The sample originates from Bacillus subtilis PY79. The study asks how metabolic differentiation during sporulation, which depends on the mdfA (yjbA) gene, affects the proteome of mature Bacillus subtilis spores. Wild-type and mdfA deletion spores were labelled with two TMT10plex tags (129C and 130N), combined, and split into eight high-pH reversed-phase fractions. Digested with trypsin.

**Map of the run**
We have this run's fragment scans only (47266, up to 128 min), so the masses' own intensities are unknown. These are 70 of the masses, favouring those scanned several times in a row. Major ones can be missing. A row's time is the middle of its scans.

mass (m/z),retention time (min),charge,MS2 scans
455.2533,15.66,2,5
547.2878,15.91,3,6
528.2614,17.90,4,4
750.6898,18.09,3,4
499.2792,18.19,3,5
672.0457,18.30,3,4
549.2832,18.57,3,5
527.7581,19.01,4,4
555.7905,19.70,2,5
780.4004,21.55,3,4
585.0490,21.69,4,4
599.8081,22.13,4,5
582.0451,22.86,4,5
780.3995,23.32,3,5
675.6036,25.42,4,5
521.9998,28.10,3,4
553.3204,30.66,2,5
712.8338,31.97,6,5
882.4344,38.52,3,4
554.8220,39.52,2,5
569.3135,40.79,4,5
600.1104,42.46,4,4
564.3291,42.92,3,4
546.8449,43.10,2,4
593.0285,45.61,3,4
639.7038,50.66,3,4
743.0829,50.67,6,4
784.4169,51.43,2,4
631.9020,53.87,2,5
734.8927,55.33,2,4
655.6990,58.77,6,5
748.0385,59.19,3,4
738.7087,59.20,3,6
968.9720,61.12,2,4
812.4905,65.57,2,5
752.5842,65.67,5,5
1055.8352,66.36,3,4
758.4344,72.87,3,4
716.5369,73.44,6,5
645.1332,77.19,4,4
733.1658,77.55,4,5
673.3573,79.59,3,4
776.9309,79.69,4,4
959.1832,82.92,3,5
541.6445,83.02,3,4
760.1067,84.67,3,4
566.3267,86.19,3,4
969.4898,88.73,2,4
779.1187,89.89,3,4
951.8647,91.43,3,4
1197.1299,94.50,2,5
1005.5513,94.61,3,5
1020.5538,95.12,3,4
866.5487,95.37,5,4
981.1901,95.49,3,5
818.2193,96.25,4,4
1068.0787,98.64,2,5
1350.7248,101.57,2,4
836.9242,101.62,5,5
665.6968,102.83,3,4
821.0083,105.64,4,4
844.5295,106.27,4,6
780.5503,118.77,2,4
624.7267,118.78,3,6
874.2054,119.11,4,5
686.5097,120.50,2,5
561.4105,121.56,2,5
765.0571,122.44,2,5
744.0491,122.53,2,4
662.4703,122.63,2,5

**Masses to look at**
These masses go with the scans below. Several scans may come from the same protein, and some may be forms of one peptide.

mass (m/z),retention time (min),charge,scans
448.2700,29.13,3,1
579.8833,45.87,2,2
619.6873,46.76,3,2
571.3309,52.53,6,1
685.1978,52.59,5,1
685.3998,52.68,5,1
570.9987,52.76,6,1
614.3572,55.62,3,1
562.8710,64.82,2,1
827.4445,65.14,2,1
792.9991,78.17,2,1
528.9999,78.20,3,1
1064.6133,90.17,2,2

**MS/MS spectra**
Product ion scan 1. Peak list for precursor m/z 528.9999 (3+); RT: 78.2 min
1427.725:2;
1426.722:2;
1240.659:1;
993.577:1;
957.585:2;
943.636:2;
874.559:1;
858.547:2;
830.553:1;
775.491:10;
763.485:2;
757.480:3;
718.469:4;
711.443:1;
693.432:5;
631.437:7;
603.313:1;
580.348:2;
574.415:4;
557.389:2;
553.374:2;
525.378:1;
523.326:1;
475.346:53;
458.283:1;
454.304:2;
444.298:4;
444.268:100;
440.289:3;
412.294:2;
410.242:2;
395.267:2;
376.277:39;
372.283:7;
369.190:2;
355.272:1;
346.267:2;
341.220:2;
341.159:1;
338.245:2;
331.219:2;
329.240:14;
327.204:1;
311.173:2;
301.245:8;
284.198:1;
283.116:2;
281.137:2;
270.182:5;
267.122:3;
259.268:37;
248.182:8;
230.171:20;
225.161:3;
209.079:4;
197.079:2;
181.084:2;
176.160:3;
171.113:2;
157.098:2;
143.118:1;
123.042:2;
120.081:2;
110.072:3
Peak assignments: 376.277 [y1 +K[+229.1629]], 475.346 [y2 +V], 574.415 [y3 +V], 631.437 [y4 +G], 718.469 [y5 +S], 775.491 [y6 +G], 874.559 [y7 +V], 157.098 [b2 +VG], 270.182 [b3 +L], 440.289 [b5 +LG], 553.374 [b6 +L], 711.443 [b8 +GT], 557.389 [y3-NH3], 757.480 [y6-H2O], 693.432 [b8-H2O], 993.577 [b12-H2O], 412.294 [a5], 525.378 [a6], 523.326 [p-NH3 3+], 284.198 [int GLL], 341.220 [int GLLG], 230.171 [whole tag]
Rank 1: VGLLGLGTVGSGVVK[+229.1629]
Probability: 99%
From: Homoserine dehydrogenase (hom, P19582)

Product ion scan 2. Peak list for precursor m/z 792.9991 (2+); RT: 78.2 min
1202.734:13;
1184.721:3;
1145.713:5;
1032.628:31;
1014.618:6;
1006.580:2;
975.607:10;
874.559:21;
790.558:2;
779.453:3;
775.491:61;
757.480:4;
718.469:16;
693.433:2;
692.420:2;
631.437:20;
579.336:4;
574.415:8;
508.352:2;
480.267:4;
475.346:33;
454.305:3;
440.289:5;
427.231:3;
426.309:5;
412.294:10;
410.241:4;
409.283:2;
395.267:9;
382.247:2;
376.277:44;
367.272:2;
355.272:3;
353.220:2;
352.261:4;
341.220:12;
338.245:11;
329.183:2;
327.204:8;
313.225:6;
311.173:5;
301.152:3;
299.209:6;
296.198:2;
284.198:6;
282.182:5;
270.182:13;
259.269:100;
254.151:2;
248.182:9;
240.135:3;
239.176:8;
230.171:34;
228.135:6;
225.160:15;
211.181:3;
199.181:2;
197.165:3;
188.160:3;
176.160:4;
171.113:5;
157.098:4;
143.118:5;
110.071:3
Same neutral mass as scan 1, at another charge and at about the same time. The peaks in common include that scan's b5, y1, y2, y3, y4, y5, y6 and y7.
Peak assignments: 376.277 [y1 +K[+229.1629]], 475.346 [y2 +V], 574.415 [y3 +V], 631.437 [y4 +G], 718.469 [y5 +S], 775.491 [y6 +G], 874.559 [y7 +V], 975.607 [y8 +T], 1032.628 [y9 +G], 1145.713 [y10 +L], 1202.734 [y11 +G], 157.098 [b2 +VG], 270.182 [b3 +L], 440.289 [b5 +LG], 757.480 [y6-H2O], 1014.618 [y9-H2O], 1184.721 [y11-H2O], 693.433 [b8-H2O], 412.294 [a5], 143.118 [int GL-CO], 171.113 [int GL], 228.135 [int GLG], 284.198 [int GLL], 301.152 [int VGSG], 329.183 [int GLGT], 341.220 [int GLLG], 230.171 [whole tag]
Rank 1: VGLLGLGTVGSGVVK[+229.1629]
Probability: 99%
From: Homoserine dehydrogenase (hom, P19582)

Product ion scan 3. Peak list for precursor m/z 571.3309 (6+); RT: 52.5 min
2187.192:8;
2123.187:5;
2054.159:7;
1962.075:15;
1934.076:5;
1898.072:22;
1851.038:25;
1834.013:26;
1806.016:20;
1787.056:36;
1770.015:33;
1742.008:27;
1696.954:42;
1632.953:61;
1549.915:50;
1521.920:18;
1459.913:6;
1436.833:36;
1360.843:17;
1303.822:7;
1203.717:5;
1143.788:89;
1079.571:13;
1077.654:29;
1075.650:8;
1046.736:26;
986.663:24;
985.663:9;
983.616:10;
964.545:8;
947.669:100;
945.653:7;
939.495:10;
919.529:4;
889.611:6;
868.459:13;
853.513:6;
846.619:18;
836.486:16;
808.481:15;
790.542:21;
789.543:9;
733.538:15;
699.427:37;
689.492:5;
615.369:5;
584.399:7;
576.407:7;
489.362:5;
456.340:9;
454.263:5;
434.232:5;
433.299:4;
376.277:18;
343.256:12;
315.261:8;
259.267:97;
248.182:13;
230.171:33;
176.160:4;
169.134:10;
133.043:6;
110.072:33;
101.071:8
Peak assignments: 376.277 [y1 +K[+229.1629]], 733.538 [y2 +K[+229.1629]], 846.619 [y3 +I], 947.669 [y4 +T], 1046.736 [y5 +V], 1143.788 [y6 +P], 1303.822 [y7 +C[+57.0215]], 1360.843 [y8 +G], 1459.913 [y9 +V], 343.256 [b1 +[+229.1629]-I], 456.340 [b2 +I], 584.399 [b3 +Q], 699.427 [b4 +D], 836.486 [b5 +H], 964.545 [b6 +Q], 1079.571 [b7 +D], 1436.833 [b8 +K[+229.1629]], 1549.915 [b9 +L], 1696.954 [b10 +M[+15.9949]], 1834.013 [b11 +H], 1962.075 [b12 +Q], 1632.953 [b10-CH4SO], 1770.015 [b11-CH4SO], 1898.072 [b12-CH4SO], 2054.159 [b14-CH4SO], 315.261 [a1], 1521.920 [a9], 1806.016 [a11], 1934.076 [a12], 101.071 [immonium Q], 110.072 [immonium H], 133.043 [immonium C(cam)], 230.171 [whole tag]
Rank 1: [+229.1629]-IIQDHQDK[+229.1629]LM[+15.9949]HQVGC[+57.0215]PVTIK[+229.1629]K[+229.1629] as its M+2 isotope
Probability: 85%
Other candidates: [+229.1629]-IIQDHQDK[+229.1629]LM[+15.9949]HQ[+0.9840]VGC[+57.0215]PVTIK[+229.1629]K[+229.1629] as its M+1 isotope [10%]
A deamidated peptide is hard to tell from a heavier isotope of the unmodified one.
From: Homoserine dehydrogenase (hom, P19582)

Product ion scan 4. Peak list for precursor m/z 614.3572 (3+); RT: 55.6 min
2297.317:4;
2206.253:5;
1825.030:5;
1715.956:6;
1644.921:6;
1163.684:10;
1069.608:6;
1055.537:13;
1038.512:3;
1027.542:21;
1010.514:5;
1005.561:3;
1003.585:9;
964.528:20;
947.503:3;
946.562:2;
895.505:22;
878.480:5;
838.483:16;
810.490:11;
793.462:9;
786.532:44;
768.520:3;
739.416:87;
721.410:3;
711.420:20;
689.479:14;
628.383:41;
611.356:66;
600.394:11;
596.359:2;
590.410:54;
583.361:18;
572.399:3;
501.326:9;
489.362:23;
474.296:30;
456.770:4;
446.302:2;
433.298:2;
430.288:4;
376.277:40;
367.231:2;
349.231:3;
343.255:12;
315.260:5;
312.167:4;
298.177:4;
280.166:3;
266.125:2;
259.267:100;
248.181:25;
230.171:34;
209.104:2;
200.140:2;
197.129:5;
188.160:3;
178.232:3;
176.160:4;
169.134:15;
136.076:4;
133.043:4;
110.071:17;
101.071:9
Peak assignments: 376.277 [y1 +K[+229.1629]], 489.362 [y2 +I], 590.410 [y3 +T], 689.479 [y4 +V], 786.532 [y5 +P], 946.562 [y6 +C[+57.0215]], 1003.585 [y7 +G], 343.255 [b1 +[+229.1629]-L], 474.296 [b2 +M], 611.356 [b3 +H], 739.416 [b4 +Q], 838.483 [b5 +V], 895.505 [b6 +G], 1055.537 [b7 +C[+57.0215]], 572.399 [y3-H2O], 768.520 [y5-H2O], 721.410 [b4-H2O], 878.480 [b6-NH3], 1038.512 [b7-NH3], 315.260 [a1], 446.302 [a2], 583.361 [a3], 711.420 [a4], 810.490 [a5], 1027.542 [a7], 169.134 [int PV-CO], 197.129 [int PV], 266.125 [int HQ], 280.166 [int PVT-H2O], 298.177 [int PVT], 101.071 [immonium Q], 110.071 [immonium H], 133.043 [immonium C(cam)], 230.171 [whole tag]
Rank 1: [+229.1629]-LMHQVGC[+57.0215]PVTIK[+229.1629]
Probability: 99%
From: Homoserine dehydrogenase (hom, P19582)

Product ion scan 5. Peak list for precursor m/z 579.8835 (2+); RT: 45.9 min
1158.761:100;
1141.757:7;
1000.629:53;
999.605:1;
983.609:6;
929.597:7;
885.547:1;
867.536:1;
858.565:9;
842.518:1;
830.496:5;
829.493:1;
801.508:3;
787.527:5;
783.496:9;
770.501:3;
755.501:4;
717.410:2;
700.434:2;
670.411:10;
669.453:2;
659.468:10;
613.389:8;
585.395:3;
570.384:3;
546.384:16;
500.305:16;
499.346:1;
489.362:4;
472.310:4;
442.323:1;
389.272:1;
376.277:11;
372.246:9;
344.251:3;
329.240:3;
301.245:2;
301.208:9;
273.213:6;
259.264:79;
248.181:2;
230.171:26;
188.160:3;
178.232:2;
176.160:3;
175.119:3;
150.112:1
Peak assignments: 376.277 [y1 +K[+229.1629]], 489.362 [y2 +L], 546.384 [y3 +G], 659.468 [y4 +L], 787.527 [y5 +Q], 858.565 [y6 +A], 301.208 [b1 +[+229.1629]-A], 372.246 [b2 +A], 500.305 [b3 +Q], 613.389 [b4 +L], 670.411 [b5 +G], 783.496 [b6 +L], 770.501 [y5-NH3], 273.213 [a1], 344.251 [a2], 472.310 [a3], 585.395 [a4], 755.501 [a6], 1158.761 [p], 230.171 [whole tag]
Rank 1: [+229.1629]-AAQLGLK[+229.1629]
Probability: 99%
From: Dihydrolipoyl dehydrogenase (bfmBC, P54533)

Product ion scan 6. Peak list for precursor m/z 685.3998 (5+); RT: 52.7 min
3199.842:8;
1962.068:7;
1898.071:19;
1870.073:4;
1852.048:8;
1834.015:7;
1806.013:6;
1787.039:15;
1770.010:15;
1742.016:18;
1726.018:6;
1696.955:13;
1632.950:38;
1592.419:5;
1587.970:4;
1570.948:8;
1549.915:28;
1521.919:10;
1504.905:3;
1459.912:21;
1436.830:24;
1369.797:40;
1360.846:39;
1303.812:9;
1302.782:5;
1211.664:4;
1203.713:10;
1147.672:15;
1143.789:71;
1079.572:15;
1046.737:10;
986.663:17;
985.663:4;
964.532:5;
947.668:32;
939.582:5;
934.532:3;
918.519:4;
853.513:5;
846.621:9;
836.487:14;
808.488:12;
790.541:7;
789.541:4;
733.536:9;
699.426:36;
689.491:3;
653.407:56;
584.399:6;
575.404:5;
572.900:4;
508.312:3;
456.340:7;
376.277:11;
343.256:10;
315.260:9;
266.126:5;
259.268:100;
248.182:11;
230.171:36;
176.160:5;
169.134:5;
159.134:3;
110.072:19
Peak assignments: 376.277 [y1 +K[+229.1629]], 733.536 [y2 +K[+229.1629]], 846.621 [y3 +I], 947.668 [y4 +T], 1046.737 [y5 +V], 1143.789 [y6 +P], 1303.812 [y7 +C[+57.0215]], 1360.846 [y8 +G], 1459.912 [y9 +V], 1587.970 [y10 +Q], 343.256 [b1 +[+229.1629]-I], 456.340 [b2 +I], 584.399 [b3 +Q], 699.426 [b4 +D], 836.487 [b5 +H], 1079.572 [b7 +QD], 1436.830 [b8 +K[+229.1629]], 1549.915 [b9 +L], 1696.955 [b10 +M[+15.9949]], 1834.015 [b11 +H], 1962.068 [b12 +Q], 1570.948 [y10-NH3], 1632.950 [b10-CH4SO], 1770.010 [b11-CH4SO], 1898.071 [b12-CH4SO], 315.260 [a1], 808.488 [a5], 1521.919 [a9], 1806.013 [a11], 266.126 [int HQ], 110.072 [immonium H], 230.171 [whole tag]
Rank 1: [+229.1629]-IIQDHQDK[+229.1629]LM[+15.9949]HQVGC[+57.0215]PVTIK[+229.1629]K[+229.1629] as its M+2 isotope
Probability: 98%
From: Homoserine dehydrogenase (hom, P19582)

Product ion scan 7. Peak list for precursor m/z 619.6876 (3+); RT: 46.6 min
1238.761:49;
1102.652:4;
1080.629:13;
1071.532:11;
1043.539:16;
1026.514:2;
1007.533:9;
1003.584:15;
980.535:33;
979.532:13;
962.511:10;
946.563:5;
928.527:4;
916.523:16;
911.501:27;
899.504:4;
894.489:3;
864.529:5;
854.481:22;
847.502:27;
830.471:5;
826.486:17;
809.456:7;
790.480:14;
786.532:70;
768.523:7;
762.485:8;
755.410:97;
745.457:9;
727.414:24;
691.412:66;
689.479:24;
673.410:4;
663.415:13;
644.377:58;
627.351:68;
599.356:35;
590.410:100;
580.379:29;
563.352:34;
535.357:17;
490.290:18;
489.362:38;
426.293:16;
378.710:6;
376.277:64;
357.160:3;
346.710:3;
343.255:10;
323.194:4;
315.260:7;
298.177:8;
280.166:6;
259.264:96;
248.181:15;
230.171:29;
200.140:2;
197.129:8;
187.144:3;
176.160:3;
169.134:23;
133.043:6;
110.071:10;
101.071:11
Against scan 4, the neutral mass is about 15.99 Da heavier. The peaks in common include scan 4's b1, y1, y2, y3, y4, y5, y6 and y7. Shifted by that mass: that scan's b2 to 490.290, b3 to 627.351, b4 to 755.410, b5 to 854.481, b6 to 911.501.
Peak assignments: 376.277 [y1 +K[+229.1629]], 489.362 [y2 +I], 590.410 [y3 +T], 689.479 [y4 +V], 786.532 [y5 +P], 946.563 [y6 +C[+57.0215]], 1003.584 [y7 +G], 1102.652 [y8 +V], 343.255 [b1 +[+229.1629]-L], 490.290 [b2 +M[+15.9949]], 627.351 [b3 +H], 755.410 [b4 +Q], 854.481 [b5 +V], 911.501 [b6 +G], 1071.532 [b7 +C[+57.0215]], 768.523 [y5-H2O], 426.293 [b2-CH4SO], 563.352 [b3-CH4SO], 691.412 [b4-CH4SO], 790.480 [b5-CH4SO], 847.502 [b6-CH4SO], 1007.533 [b7-CH4SO], 315.260 [a1], 599.356 [a3], 727.414 [a4], 826.486 [a5], 1043.539 [a7], 169.134 [int PV-CO], 197.129 [int PV], 280.166 [int PVT-H2O], 298.177 [int PVT], 357.160 [int C[+57.0215]PV], 101.071 [immonium Q], 110.071 [immonium H], 133.043 [immonium C(cam)], 230.171 [whole tag]
Rank 1: [+229.1629]-LM[+15.9949]HQVGC[+57.0215]PVTIK[+229.1629]
Probability: 99%
From: Homoserine dehydrogenase (hom, P19582)

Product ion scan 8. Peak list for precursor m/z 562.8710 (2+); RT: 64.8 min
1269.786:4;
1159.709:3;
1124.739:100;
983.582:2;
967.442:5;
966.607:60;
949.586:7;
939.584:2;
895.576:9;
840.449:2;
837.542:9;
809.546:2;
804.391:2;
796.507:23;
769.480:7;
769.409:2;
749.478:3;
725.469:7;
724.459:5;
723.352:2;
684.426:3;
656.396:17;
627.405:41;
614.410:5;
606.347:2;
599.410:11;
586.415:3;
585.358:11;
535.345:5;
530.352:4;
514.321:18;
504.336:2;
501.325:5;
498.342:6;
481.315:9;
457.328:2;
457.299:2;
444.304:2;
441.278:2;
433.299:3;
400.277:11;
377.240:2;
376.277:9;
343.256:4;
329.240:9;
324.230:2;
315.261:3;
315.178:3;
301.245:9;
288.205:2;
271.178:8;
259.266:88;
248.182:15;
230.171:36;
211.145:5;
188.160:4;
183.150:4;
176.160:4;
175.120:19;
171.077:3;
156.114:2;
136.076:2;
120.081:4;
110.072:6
Peak assignments: 175.120 [y1 +R], 288.205 [y2 +L], 498.342 [y4 +PI], 725.469 [y7 +GGI], 796.507 [y8 +A], 329.240 [b1 +[+229.1629]-V], 400.277 [b2 +A], 457.299 [b3 +G], 514.321 [b4 +G], 627.405 [b5 +I], 724.459 [b6 +P], 837.542 [b7 +I], 271.178 [y2-NH3], 481.315 [y4-NH3], 301.245 [a1], 599.410 [a5], 809.546 [a7], 1124.739 [p], 324.230 [int IPI], 230.171 [whole tag]
Rank 1: [+229.1629]-VAGGIPILR
Probability: 99%
From: Homoserine dehydrogenase (hom, P19582)

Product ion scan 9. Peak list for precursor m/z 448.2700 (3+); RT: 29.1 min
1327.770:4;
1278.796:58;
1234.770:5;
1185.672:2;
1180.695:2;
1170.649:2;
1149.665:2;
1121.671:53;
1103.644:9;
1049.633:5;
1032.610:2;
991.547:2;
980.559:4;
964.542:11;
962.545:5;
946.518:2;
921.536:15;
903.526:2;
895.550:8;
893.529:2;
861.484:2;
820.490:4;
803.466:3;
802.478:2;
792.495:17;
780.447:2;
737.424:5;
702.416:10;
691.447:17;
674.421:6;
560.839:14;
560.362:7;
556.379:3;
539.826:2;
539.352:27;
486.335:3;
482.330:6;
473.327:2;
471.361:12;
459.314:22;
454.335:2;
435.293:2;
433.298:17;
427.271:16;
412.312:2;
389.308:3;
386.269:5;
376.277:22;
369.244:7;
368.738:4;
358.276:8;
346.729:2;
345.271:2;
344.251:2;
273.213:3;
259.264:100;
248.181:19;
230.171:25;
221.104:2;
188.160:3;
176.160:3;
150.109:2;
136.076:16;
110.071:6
Peak assignments: 376.277 [y1 +K[+229.1629]], 386.269 [b1 +[+229.1629]-R], 556.379 [b3 +LG], 820.490 [b5 +YT], 459.314 [y2-CH4SO], 560.362 [y3-CH4SO], 780.447 [y5-CH4SO], 893.529 [y6-CH4SO], 482.330 [b2-NH3], 539.352 [b3-NH3], 702.416 [b4-NH3], 802.478 [b5-H2O], 803.466 [b5-NH3], 903.526 [b6-CH4SO], 358.276 [a1], 471.361 [a2], 792.495 [a5], 136.076 [immonium Y], 230.171 [whole tag]
Rank 1: [+229.1629]-RLGYTM[+15.9949]K[+229.1629]
Probability: 98%
From: Homoserine dehydrogenase (hom, P19582)

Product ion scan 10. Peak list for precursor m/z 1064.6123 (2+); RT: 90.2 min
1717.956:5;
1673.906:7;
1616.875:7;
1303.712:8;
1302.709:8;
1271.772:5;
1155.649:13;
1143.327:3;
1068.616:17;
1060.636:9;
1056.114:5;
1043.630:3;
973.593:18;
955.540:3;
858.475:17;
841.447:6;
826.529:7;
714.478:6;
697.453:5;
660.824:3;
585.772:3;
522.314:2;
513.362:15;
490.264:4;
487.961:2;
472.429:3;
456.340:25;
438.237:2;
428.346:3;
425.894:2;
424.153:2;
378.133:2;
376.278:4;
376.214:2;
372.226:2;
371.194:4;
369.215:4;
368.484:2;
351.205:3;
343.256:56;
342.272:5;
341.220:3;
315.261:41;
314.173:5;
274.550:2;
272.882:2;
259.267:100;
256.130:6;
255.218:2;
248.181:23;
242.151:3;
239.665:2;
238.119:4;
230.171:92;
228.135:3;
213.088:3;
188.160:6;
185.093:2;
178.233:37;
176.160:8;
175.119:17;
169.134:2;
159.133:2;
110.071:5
Peak assignments: 175.119 [y1 +R], 490.264 [y4 +SVE], 858.475 [y8], 1068.616 [y10 +PL], 1155.649 [y11 +S], 1302.709 [y12 +F], 343.256 [b1 +[+229.1629]-I], 456.340 [b2 +L], 513.362 [b3 +G], 826.529 [b6 +P[+15.9949]SI], 973.593 [b7 +F], 1060.636 [b8 +S], 841.447 [y8-NH3], 315.261 [a1], 428.346 [a2], 1056.114 [p-NH3 2+], 238.119 [int PGT-H2O], 256.130 [int PGT], 314.173 [int P[+15.9949]SI], 369.215 [int LPGT], 371.194 [int LGP[+15.9949]S], 230.171 [whole tag], 1303.712 [y12 isotope]
Rank 1: [+229.1629]-ILGP[+15.9949]SIFSPLPGTISVER
Probability: 50%
From: Dihydrolipoyl dehydrogenase (bfmBC, P54533), if the peptide is right

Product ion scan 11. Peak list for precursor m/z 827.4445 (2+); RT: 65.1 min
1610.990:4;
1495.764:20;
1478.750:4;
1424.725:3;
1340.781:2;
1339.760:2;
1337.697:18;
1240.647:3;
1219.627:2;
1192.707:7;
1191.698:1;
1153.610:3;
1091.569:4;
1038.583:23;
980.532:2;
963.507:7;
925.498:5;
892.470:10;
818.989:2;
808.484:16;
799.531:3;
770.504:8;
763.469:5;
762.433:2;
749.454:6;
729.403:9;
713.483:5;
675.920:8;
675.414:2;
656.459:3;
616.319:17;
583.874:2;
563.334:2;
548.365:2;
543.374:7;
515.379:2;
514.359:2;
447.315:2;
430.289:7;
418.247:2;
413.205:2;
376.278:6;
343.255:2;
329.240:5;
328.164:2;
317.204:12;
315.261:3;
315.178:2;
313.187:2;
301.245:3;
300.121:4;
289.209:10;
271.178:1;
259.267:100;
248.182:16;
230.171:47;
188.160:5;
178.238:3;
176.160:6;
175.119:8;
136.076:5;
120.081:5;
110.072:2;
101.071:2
Peak assignments: 175.119 [y1 +R], 563.334 [y4 +QFL], 762.433 [y6 +AQ], 925.498 [y7 +Y], 1038.583 [y8 +I], 1153.610 [y9 +D], 1240.647 [y10 +S], 1337.697 [y11 +P], 317.204 [b1 +[+229.1629]-S], 616.319 [b4 +PSD], 729.403 [b5 +I], 892.470 [b6 +Y], 963.507 [b7 +A], 1091.569 [b8 +Q], 1219.627 [b9 +Q], 271.178 [y2-NH3], 418.247 [y3-NH3], 289.209 [a1], 300.121 [int PSD], 328.164 [int AQQ], 413.205 [int PSDI], 101.071 [immonium Q], 120.081 [immonium F], 136.076 [immonium Y], 230.171 [whole tag]
Rank 1: [+229.1629]-SPSDIYAQQFLR
Probability: 99%
From: Homoserine dehydrogenase (hom, P19582)

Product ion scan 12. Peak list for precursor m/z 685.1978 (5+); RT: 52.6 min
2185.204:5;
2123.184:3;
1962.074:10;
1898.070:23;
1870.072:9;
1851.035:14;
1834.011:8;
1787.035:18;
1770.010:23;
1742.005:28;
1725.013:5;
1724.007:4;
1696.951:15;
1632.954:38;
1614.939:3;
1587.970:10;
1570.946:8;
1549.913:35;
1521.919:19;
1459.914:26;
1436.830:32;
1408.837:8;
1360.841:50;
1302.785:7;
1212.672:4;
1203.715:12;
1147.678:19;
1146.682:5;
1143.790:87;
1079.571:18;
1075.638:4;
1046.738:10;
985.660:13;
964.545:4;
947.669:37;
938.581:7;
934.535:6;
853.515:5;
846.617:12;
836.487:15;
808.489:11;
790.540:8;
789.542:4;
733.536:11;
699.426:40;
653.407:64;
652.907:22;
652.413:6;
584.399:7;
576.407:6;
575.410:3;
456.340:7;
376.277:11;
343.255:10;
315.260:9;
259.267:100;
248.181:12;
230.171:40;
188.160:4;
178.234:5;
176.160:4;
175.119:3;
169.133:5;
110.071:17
Peak assignments: 376.277 [y1 +K[+229.1629]], 733.536 [y2 +K[+229.1629]], 846.617 [y3 +I], 947.669 [y4 +T], 1046.738 [y5 +V], 1143.790 [y6 +P], 652.413 [y7 2+ +C[+57.0215]], 1360.841 [y8 +G], 1459.914 [y9 +V], 1587.970 [y10 +Q], 343.255 [b1 +[+229.1629]-I], 456.340 [b2 +I], 584.399 [b3 +Q], 699.426 [b4 +D], 836.487 [b5 +H], 964.545 [b6 +Q], 1079.571 [b7 +D], 1436.830 [b8 +K[+229.1629]], 1549.913 [b9 +L], 1696.951 [b10 +M[+15.9949]], 1834.011 [b11 +H], 1962.074 [b12 +Q], 1570.946 [y10-NH3], 1632.954 [b10-CH4SO], 1770.010 [b11-CH4SO], 1898.070 [b12-CH4SO], 315.260 [a1], 808.489 [a5], 1408.837 [a8], 1521.919 [a9], 110.071 [immonium H], 230.171 [whole tag]
Rank 1: [+229.1629]-IIQDHQDK[+229.1629]LM[+15.9949]HQVGC[+57.0215]PVTIK[+229.1629]K[+229.1629] as its M+1 isotope
Probability: 98%
From: Homoserine dehydrogenase (hom, P19582)

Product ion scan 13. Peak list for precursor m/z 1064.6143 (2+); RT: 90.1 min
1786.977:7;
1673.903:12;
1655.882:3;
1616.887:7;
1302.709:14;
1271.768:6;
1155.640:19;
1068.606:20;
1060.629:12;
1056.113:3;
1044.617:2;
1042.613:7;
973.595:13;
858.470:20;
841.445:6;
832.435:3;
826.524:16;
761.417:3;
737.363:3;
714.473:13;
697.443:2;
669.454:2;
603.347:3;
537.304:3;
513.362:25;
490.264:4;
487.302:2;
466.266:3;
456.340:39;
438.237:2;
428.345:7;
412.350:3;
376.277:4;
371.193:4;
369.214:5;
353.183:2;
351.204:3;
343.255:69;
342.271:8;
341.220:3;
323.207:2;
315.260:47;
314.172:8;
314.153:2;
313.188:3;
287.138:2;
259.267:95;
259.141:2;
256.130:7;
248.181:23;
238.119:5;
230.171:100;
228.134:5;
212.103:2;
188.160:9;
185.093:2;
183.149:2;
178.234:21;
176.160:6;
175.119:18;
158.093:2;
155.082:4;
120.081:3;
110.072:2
Peak assignments: 175.119 [y1 +R], 490.264 [y4 +SVE], 603.347 [y5 +I], 761.417 [y7 +GT], 858.470 [y8 +P], 1068.606 [y10 +PL], 1155.640 [y11 +S], 1302.709 [y12 +F], 343.255 [b1 +[+229.1629]-I], 456.340 [b2 +L], 513.362 [b3 +G], 826.524 [b6 +P[+15.9949]SI], 973.595 [b7 +F], 1060.629 [b8 +S], 158.093 [y1-NH3], 287.138 [y2-NH3], 841.445 [y8-NH3], 1655.882 [y16-NH3], 1042.613 [b8-H2O], 315.260 [a1], 428.345 [a2], 1056.113 [p-NH3 2+], 155.082 [int PG], 185.093 [int SP], 238.119 [int PGT-H2O], 256.130 [int PGT], 314.172 [int P[+15.9949]SI], 369.214 [int LPGT], 371.193 [int LGP[+15.9949]S], 466.266 [int PLPGT], 120.081 [immonium F], 230.171 [whole tag]
Rank 1: [+229.1629]-ILGP[+15.9949]SIFSPLPGTISVER
Probability: 55%
From: Dihydrolipoyl dehydrogenase (bfmBC, P54533), if the peptide is right

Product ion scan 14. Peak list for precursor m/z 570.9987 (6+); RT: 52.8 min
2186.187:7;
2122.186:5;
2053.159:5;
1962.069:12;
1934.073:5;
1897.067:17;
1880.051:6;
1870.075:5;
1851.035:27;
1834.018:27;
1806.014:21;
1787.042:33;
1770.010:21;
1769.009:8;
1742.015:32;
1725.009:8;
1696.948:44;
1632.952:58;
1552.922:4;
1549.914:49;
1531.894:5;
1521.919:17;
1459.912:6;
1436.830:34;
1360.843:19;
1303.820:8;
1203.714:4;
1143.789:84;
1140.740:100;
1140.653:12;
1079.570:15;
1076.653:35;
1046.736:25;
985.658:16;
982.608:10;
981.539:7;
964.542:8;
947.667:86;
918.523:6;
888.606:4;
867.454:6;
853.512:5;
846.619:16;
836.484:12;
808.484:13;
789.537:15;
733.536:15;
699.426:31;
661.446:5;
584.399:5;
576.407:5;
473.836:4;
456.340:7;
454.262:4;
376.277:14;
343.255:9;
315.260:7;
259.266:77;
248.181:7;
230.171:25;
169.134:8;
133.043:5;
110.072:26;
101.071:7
Peak assignments: 376.277 [y1 +K[+229.1629]], 733.536 [y2 +K[+229.1629]], 846.619 [y3 +I], 947.667 [y4 +T], 1046.736 [y5 +V], 1143.789 [y6 +P], 1303.820 [y7 +C[+57.0215]], 1360.843 [y8 +G], 1459.912 [y9 +V], 343.255 [b1 +[+229.1629]-I], 456.340 [b2 +I], 584.399 [b3 +Q], 699.426 [b4 +D], 836.484 [b5 +H], 964.542 [b6 +Q], 1079.570 [b7 +D], 1436.830 [b8 +K[+229.1629]], 1549.914 [b9 +L], 1696.948 [b10 +M[+15.9949]], 1834.018 [b11 +H], 1962.069 [b12 +Q], 981.539 [b12 2+], 1531.894 [b9-H2O], 1632.952 [b10-CH4SO], 1770.010 [b11-CH4SO], 315.260 [a1], 808.484 [a5], 1521.919 [a9], 1806.014 [a11], 1934.073 [a12], 101.071 [immonium Q], 110.072 [immonium H], 133.043 [immonium C(cam)], 230.171 [whole tag]
Rank 1: [+229.1629]-IIQDHQDK[+229.1629]LM[+15.9949]HQVGC[+57.0215]PVTIK[+229.1629]K[+229.1629]
Probability: 99%
From: Homoserine dehydrogenase (hom, P19582)

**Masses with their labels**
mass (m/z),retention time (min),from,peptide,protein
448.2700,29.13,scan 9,[+229.1629]-RLGYTM[+15.9949]K[+229.1629],hom
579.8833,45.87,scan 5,[+229.1629]-AAQLGLK[+229.1629],bfmBC
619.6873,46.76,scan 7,[+229.1629]-LM[+15.9949]HQVGC[+57.0215]PVTIK[+229.1629],hom
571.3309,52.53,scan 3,[+229.1629]-IIQDHQDK[+229.1629]LM[+15.9949]HQVGC[+57.0215]PVTIK[+229.1629]K[+229.1629] as its M+2 isotope,hom
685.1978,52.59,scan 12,[+229.1629]-IIQDHQDK[+229.1629]LM[+15.9949]HQVGC[+57.0215]PVTIK[+229.1629]K[+229.1629] as its M+1 isotope,hom
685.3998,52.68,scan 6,[+229.1629]-IIQDHQDK[+229.1629]LM[+15.9949]HQVGC[+57.0215]PVTIK[+229.1629]K[+229.1629] as its M+2 isotope,hom
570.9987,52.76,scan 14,[+229.1629]-IIQDHQDK[+229.1629]LM[+15.9949]HQVGC[+57.0215]PVTIK[+229.1629]K[+229.1629],hom
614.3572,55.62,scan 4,[+229.1629]-LMHQVGC[+57.0215]PVTIK[+229.1629],hom
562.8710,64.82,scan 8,[+229.1629]-VAGGIPILR,hom
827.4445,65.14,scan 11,[+229.1629]-SPSDIYAQQFLR,hom
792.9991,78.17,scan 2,VGLLGLGTVGSGVVK[+229.1629],hom
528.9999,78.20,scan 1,VGLLGLGTVGSGVVK[+229.1629],hom
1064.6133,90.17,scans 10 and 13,[+229.1629]-ILGP[+15.9949]SIFSPLPGTISVER (uncertain),"bfmBC, if the peptide is right"

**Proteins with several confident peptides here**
- Scans 1, 2, 3, 4, 6, 7, 8, 9, 11, 12 and 14: 6 peptides of Homoserine dehydrogenase (hom, P19582). These scans cover residues 6-41, 132-140, 241-247 and 341-352 of its 433 residues.